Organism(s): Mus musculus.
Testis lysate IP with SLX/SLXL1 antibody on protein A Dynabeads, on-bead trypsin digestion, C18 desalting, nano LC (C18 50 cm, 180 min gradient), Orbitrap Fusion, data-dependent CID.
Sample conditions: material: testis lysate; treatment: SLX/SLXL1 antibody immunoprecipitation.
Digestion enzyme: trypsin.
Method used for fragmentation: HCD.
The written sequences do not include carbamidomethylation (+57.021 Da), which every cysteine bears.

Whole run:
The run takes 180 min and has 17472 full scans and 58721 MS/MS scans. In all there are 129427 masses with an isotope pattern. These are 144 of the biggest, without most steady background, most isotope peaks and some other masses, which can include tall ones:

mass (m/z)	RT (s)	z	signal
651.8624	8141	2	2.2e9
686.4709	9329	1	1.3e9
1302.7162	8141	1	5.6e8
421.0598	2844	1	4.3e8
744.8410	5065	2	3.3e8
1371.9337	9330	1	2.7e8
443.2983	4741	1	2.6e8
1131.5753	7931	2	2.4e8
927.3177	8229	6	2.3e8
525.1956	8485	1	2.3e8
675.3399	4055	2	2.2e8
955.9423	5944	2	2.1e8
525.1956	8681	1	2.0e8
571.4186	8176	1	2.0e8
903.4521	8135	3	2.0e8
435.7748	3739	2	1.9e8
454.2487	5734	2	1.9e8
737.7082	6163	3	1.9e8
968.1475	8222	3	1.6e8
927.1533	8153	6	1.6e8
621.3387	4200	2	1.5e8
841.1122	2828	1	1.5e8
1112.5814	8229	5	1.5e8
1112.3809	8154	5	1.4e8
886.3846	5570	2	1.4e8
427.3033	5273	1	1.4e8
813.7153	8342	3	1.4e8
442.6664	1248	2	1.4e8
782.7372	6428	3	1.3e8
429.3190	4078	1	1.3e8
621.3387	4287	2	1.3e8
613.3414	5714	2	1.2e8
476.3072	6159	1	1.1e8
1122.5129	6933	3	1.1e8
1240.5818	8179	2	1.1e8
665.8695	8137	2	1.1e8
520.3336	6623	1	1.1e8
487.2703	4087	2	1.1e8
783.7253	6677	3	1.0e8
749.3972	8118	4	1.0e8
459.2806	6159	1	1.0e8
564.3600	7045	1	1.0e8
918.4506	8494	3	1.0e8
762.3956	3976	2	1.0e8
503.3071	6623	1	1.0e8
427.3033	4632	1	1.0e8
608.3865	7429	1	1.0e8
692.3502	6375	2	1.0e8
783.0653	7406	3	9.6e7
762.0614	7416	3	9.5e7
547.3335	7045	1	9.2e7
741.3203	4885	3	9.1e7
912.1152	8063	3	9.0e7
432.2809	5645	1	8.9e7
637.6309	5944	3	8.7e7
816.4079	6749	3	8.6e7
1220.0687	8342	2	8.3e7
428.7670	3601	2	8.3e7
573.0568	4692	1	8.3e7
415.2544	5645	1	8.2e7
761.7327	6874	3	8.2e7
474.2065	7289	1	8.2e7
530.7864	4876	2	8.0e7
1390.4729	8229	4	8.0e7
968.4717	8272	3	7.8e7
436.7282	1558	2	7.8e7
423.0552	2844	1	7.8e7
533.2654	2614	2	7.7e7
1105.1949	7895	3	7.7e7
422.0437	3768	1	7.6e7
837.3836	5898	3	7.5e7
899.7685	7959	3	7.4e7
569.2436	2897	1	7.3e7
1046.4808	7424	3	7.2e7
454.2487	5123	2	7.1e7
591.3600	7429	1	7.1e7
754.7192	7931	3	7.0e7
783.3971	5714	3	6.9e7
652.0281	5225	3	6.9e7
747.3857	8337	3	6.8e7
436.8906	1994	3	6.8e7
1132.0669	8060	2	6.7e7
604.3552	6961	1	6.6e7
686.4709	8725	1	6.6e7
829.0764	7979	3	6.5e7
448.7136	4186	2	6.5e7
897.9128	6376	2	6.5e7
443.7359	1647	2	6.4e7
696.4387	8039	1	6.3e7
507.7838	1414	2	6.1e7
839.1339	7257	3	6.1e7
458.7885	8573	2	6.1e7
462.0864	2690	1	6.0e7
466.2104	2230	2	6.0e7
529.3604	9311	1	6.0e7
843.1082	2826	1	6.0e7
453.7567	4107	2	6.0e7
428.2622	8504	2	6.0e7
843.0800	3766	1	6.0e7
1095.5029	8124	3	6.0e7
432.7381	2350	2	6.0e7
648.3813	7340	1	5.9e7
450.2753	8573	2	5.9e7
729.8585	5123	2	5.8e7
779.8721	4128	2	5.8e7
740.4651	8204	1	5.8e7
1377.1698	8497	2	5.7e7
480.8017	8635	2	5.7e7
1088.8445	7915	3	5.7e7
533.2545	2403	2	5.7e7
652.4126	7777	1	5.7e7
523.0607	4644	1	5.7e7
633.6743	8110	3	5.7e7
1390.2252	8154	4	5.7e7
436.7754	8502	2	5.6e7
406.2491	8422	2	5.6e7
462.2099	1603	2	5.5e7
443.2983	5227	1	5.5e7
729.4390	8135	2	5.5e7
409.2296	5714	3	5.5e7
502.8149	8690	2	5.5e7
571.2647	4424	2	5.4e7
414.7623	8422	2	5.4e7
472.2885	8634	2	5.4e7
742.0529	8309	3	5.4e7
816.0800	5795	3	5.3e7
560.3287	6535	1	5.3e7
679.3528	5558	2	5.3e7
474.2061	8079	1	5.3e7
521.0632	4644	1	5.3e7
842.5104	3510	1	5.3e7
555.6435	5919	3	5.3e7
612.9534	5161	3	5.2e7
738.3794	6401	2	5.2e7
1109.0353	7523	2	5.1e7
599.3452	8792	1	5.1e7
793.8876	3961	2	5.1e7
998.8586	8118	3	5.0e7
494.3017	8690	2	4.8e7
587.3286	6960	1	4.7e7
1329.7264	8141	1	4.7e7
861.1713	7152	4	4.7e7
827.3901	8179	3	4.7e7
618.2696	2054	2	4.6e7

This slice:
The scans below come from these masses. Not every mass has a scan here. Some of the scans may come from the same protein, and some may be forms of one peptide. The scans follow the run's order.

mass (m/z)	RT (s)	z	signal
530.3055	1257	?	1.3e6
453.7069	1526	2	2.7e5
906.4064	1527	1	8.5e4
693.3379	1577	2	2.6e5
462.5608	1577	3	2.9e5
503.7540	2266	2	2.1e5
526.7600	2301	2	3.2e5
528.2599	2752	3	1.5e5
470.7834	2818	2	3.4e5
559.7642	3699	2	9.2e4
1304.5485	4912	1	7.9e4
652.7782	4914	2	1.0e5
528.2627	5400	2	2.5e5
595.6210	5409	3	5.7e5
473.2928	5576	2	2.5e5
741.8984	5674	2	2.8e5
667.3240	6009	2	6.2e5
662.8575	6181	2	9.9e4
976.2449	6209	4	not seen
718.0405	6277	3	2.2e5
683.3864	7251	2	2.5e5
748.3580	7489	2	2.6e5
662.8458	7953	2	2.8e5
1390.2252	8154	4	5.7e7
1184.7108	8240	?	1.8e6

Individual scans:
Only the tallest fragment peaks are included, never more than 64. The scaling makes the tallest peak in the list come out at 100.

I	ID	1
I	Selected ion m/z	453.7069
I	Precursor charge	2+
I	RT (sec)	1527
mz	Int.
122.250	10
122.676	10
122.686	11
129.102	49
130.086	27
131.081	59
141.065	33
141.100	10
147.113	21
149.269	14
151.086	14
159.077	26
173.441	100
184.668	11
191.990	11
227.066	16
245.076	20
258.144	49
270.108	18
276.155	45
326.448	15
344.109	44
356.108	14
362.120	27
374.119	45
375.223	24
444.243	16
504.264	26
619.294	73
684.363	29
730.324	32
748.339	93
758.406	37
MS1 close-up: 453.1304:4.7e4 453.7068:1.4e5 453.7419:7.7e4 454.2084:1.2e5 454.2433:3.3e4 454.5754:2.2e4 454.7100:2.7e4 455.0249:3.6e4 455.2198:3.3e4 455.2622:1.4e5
Ions assigned: y1-H2O = 129.102, y1-NH3 = 130.086, a2 = 131.081, b2-H2O = 141.065, y1 = 147.113, b2 = 159.077, int(ED-H2O) = 227.066, int(ED) = 245.076, y2-H2O = 258.144, b3-H2O = 270.108, y2 = 276.155, int(EDE-H2O) = 356.108, int(EDE) = 374.119, y3 = 375.223, y4 = 504.264, y5 = 619.294, y6-H2O = 730.324, y6 = 748.339
Peptide: GTEDEVEK (0.99)

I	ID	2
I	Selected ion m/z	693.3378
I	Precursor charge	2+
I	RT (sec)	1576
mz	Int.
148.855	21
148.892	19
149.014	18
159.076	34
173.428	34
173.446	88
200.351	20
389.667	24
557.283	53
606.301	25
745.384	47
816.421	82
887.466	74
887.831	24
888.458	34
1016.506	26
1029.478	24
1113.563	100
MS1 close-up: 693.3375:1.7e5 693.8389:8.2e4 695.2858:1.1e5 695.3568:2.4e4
Ions assigned: b2 = 159.076, y11^2 = 557.283, y7 = 745.384, y8 = 816.421, y9 = 887.466, y10 = 1016.506, y11 = 1113.563
Peptide: SANPEAASSTSHVK (0.90)

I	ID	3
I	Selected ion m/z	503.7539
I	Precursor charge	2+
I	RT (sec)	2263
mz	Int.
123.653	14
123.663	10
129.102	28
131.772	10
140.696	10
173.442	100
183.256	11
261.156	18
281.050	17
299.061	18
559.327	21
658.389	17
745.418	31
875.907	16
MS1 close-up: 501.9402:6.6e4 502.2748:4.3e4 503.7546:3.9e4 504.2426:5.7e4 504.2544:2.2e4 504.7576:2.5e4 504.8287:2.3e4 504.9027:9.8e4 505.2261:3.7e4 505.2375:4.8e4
Ions assigned: y1-H2O = 129.102, y2 = 261.156, y5 = 559.327, y6 = 658.389, y7 = 745.418
Peptide: TCSVNLANK (0.99)

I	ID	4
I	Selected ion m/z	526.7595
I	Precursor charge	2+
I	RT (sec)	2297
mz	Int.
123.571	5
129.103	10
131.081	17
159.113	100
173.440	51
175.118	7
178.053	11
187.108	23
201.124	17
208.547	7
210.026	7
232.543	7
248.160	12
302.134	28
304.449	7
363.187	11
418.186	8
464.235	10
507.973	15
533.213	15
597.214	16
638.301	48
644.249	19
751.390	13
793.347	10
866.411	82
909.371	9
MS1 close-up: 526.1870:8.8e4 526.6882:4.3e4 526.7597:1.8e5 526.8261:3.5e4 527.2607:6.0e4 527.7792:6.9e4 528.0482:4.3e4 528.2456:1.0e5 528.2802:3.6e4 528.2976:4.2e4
Ions assigned: y1-H2O = 129.103, a2 = 159.113, b2 = 187.108, int(IS) = 201.124, y2 = 248.160, b3 = 302.134, y3 = 363.187, y4 = 464.235, y6 = 638.301, y7 = 751.390, y8 = 866.411
Peptide: SVDISSTDTK (0.99)

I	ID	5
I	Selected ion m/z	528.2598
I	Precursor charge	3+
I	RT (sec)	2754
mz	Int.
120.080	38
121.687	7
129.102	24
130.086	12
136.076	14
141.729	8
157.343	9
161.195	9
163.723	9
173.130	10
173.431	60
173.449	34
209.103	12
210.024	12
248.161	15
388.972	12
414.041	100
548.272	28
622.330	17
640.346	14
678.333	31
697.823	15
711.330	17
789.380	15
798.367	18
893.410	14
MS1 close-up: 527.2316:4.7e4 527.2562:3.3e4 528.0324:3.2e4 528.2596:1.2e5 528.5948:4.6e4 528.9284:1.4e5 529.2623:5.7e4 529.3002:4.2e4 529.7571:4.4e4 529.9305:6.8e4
Ions assigned: y1-H2O = 129.102, y1-NH3 = 130.086, y2 = 248.161, y6 = 678.333, y8 = 893.410
Peptide: KLTSMESQSDDITK (0.60)

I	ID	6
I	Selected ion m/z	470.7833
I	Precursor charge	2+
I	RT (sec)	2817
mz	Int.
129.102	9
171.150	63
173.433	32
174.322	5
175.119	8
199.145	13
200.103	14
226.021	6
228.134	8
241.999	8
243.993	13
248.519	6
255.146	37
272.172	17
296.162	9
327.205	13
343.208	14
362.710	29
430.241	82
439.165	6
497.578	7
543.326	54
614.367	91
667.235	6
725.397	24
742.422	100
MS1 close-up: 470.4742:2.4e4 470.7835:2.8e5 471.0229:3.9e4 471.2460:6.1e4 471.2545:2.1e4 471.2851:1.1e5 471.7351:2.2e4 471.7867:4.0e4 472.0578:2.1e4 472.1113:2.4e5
Ions assigned: a2 = 171.150, y1 = 175.119, b2 = 199.145, int(QA) = 200.103, int(VQ) = 228.134, y2-NH3 = 255.146, y2 = 272.172, b3 = 327.205, y3 = 343.208, y7-H2O^2 = 362.710, y4 = 430.241, y5 = 543.326, y6 = 614.367, y7-NH3 = 725.397, y7 = 742.422
Peptide: VVQAISAPR (0.99)

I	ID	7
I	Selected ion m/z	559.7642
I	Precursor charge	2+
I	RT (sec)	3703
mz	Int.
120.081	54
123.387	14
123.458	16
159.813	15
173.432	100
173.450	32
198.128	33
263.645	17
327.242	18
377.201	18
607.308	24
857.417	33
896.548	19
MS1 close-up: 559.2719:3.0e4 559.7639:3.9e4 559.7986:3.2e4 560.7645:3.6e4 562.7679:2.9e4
Ions assigned: imm F = 120.081, y3 = 377.201, y5 = 607.308, y7 = 857.417
Peptide: FNSYMVTEK (0.90)

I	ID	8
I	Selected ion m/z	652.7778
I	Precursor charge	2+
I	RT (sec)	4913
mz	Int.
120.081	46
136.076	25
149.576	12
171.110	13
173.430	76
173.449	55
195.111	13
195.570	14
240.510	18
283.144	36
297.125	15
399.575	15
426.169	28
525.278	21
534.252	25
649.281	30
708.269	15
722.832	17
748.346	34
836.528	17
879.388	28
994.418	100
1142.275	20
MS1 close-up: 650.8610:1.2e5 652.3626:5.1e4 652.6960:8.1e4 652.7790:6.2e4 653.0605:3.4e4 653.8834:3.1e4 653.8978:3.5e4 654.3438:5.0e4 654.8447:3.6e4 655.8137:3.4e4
Ions assigned: imm F = 120.081, imm Y = 136.076, a2 = 283.144, b3 = 426.169, y4 = 534.252, y5 = 649.281, y6 = 748.346, y7 = 879.388, y8 = 994.418
Peptide: FYDMVDEETR (0.99)

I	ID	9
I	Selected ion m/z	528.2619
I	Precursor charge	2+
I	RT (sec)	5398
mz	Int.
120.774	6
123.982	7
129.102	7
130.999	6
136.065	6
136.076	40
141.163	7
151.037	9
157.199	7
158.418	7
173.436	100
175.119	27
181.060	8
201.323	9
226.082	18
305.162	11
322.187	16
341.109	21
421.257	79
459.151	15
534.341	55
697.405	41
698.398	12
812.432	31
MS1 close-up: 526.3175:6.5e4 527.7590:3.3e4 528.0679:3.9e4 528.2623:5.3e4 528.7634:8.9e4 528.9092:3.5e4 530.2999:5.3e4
Ions assigned: imm Y = 136.076, y1 = 175.119, b2-H2O = 226.082, y2-NH3 = 305.162, y2 = 322.187, b3-H2O = 341.109, y3 = 421.257, y4 = 534.341, y5 = 697.405, y6 = 812.432
Peptide: ENDYIVFR (0.99)

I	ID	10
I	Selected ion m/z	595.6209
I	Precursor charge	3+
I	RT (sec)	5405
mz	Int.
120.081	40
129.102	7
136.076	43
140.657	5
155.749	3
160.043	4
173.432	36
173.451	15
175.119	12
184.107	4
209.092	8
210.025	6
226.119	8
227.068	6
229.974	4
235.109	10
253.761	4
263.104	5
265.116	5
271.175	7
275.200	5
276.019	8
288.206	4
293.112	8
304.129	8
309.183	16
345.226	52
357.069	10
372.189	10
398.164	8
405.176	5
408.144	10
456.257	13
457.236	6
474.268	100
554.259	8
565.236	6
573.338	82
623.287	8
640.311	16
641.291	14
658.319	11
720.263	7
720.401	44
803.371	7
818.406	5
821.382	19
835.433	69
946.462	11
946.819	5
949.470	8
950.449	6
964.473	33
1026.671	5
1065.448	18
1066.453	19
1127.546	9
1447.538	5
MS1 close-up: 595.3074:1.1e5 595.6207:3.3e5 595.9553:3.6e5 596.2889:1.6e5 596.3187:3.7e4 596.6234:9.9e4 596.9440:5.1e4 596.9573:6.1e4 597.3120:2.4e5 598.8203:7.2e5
Ions assigned: imm F = 120.081, imm Y = 136.076, y1 = 175.119, b2-NH3 = 226.119, int(DF-CO) = 235.109, int(DF) = 263.104, y2-NH3 = 271.175, y2 = 288.206, int(YE) = 293.112, y3 = 345.226, b3 = 372.189, int(YED) = 408.144, y4-H2O = 456.257, y4-NH3 = 457.236, y4 = 474.268, y5 = 573.338, b6-H2O = 640.311, b6-NH3 = 641.291, b6 = 658.319, y6 = 720.401, b7-H2O = 803.371, y7-NH3 = 818.406, b7 = 821.382, y7 = 835.433, y8-H2O = 946.462, y8 = 964.473, b9 = 1065.448, b9 isotope = 1066.453, y9 = 1127.546
Peptide: NKEQGTYEDFVEGLR (0.99)

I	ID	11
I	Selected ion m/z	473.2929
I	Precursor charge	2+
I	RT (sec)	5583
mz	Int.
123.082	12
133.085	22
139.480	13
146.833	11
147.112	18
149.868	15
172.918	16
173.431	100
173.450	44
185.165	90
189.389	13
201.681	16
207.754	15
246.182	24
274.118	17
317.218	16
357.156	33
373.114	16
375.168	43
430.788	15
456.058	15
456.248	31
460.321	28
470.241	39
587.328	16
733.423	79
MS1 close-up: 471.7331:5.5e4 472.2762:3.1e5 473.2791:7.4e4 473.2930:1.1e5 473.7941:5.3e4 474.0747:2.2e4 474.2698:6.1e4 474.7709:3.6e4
Ions assigned: y1 = 147.112, a2 = 185.165, y2 = 246.182, int(SWT-H2O) = 357.156, int(SWT) = 375.168, y4 = 460.321, b5 = 587.328, y6 = 733.423
Peptide: IVSWTLVK (0.98)

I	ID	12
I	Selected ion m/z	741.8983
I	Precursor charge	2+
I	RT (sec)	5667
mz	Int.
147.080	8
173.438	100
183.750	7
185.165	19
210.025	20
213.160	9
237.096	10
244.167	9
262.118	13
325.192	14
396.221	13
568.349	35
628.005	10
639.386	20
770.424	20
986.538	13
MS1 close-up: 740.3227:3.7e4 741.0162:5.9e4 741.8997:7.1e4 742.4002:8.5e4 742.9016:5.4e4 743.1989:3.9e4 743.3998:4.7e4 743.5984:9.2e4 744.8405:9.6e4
Ions assigned: a2 = 185.165, b2 = 213.160, y2 = 244.167, y5 = 568.349, y6 = 639.386, y7 = 770.424
Peptide: VIEEELMAPVQPK (0.90)

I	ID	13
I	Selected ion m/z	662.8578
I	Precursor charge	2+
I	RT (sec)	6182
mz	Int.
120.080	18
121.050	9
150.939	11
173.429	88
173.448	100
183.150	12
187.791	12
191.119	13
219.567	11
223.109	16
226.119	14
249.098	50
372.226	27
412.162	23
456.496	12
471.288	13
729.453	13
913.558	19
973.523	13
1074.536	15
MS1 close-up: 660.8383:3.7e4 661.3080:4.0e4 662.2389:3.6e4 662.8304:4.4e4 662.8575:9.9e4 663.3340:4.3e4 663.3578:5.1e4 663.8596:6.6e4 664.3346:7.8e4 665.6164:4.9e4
Ions assigned: imm F = 120.080, b2 = 249.098, y3 = 372.226, b3 = 412.162, y8 = 913.558
Peptide: [-17.0265]-QHYPIFLAPQK (0.90)

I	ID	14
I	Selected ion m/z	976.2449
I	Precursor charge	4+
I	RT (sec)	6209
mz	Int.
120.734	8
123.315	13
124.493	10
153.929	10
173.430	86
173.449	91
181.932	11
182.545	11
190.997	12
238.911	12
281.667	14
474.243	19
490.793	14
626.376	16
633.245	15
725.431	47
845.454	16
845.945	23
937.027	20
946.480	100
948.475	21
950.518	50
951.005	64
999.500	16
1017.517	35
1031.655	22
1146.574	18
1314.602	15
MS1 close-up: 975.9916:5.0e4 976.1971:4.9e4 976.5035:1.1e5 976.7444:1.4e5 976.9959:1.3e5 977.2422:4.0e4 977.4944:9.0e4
Ions assigned: b5 = 626.376, b6 = 725.431, b15^2 = 845.454, y8 = 946.480, b17^2 = 950.518, y9-H2O = 999.500, y9 = 1017.517, y10 = 1146.574
Peptide: RVEIQVPKPAEAPNCPLPSQTLENSEAPMSQLQSR (0.60)

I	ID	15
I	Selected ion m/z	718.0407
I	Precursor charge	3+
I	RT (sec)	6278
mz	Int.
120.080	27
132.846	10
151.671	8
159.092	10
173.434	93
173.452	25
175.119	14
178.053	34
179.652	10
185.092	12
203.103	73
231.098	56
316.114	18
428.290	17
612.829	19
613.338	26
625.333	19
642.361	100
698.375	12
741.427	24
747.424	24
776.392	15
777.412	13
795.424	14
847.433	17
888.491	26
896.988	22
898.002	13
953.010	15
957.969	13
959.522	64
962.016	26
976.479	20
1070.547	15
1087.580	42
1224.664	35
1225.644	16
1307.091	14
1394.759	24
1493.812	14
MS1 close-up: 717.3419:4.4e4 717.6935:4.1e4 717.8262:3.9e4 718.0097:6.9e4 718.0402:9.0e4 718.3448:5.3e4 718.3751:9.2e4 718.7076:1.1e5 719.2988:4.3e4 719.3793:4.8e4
Ions assigned: imm F = 120.080, y1 = 175.119, a2 = 203.103, b2 = 231.098, int(EEG) = 316.114, y10^2 = 612.829, y5-NH3 = 625.333, y5 = 642.361, y6 = 741.427, y13^2 = 747.424, y7 = 888.491, y16^2 = 896.988, y17-NH3^2 = 953.010, y8 = 959.522, y9-NH3 = 1070.547, y9 = 1087.580, y10 = 1224.664, y12 = 1394.759, y13 = 1493.812
Peptide: TEEGEIVGLHQAFVPEIQR (0.99)

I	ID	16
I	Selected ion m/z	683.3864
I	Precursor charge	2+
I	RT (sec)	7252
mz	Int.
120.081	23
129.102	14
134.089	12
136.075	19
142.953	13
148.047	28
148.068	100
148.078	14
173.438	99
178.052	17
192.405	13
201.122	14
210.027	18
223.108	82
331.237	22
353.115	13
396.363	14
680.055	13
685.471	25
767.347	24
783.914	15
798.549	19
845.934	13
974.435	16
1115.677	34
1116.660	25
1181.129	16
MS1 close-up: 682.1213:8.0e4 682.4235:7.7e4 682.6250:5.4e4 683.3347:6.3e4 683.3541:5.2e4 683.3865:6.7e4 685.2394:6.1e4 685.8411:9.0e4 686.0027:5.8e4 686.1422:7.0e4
Ions assigned: y1-H2O = 129.102, imm Y = 136.075, y2-NH3 = 201.122, a2 = 223.108, y3 = 331.237, y6 = 685.471, y7 = 798.549, y10 = 1115.677
Peptide: SYTESLQLLLAK (0.90)

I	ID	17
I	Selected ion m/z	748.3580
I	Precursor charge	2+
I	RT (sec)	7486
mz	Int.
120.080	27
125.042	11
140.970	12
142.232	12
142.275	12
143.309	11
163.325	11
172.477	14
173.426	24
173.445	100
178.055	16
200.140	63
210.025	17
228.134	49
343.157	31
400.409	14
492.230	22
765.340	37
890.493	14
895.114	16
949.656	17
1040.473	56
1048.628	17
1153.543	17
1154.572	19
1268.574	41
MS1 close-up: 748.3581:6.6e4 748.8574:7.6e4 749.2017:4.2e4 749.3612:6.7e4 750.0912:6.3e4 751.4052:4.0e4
Ions assigned: imm F = 120.080, a2 = 200.140, b2 = 228.134, b3 = 343.157, y4 = 492.230, y6 = 765.340, y8 = 1040.473, y9 = 1153.543, y10 = 1268.574
Peptide: NLDIFQSWSEEK (0.90)

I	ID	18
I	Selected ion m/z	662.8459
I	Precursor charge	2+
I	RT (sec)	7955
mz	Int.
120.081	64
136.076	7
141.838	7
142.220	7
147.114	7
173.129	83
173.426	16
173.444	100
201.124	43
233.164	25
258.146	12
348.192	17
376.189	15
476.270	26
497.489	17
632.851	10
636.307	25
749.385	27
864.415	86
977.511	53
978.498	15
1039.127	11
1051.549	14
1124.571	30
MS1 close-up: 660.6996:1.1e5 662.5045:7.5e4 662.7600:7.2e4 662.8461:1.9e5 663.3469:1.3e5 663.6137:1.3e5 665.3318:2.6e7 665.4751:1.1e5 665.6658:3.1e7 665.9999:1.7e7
Ions assigned: imm F = 120.081, y1 = 147.114, a2 = 173.129, b2 = 201.124, y2-H2O = 258.146, b3 = 348.192, int(FLD) = 376.189, y4 = 476.270, y5 = 636.307, y6 = 749.385, y7 = 864.415, y8 = 977.511, y9 = 1124.571
Peptide: SLFLDLCSLEK (0.99)

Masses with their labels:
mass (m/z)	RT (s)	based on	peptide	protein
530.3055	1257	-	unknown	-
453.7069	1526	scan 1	GTEDEVEK	Tpm2
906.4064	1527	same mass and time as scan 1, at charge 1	GTEDEVEK	Tpm2
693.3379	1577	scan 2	SANPEAASSTSHVK	Cnbd2
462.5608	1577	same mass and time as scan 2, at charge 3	SANPEAASSTSHVK	Cnbd2
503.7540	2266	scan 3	TCSVNLANK	a variant or close relative of Fhl1
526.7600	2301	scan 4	SVDISSTDTK	Cnbd2
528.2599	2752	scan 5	KLTSMESQSDDITK (uncertain)	Dnai1, if the peptide is right
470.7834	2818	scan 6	VVQAISAPR	Cnbd2
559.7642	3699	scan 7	FNSYMVTEK	Ift81
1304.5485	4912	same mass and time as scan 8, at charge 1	FYDMVDEETR	Cnbd2
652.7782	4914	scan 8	FYDMVDEETR	Cnbd2
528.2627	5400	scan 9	ENDYIVFR	Cnbd2
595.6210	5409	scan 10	NKEQGTYEDFVEGLR	Myl4
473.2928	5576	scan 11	IVSWTLVK	Dnai1
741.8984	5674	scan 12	VIEEELMAPVQPK	Dnai1
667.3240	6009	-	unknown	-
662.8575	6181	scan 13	[-17.0265]-QHYPIFLAPQK	Cnbd2
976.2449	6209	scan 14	RVEIQVPKPAEAPNCPLPSQTLENSEAPMSQLQSR (uncertain)	Septin9, if the peptide is right
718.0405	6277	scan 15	TEEGEIVGLHQAFVPEIQR	Cnbd2
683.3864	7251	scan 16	SYTESLQLLLAK	Cnbd2
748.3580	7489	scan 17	NLDIFQSWSEEK	Cnbd2
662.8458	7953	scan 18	SLFLDLCSLEK	Cnbd2
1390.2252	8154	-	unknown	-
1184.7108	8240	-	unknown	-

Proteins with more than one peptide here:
- Scans 2, 4, 6, 8, 9, 13, 15, 16, 17 and 18: 10 peptides of Cyclic nucleotide-binding domain-containing protein 2 (Cnbd2, Q9D5U8). These scans cover residues 4-17, 23-32, 209-220, 330-341, 507-525, 547-556, 579-586, 617-627, 631-641 and 648-656 of its 673 residues.
- Scans 11 and 12: 2 peptides of Dynein axonemal intermediate chain 1 (Dnai1, Q8C0M8). These scans cover residues 173-185 and 461-468 of its 701 residues. Scan 5 may belong here too.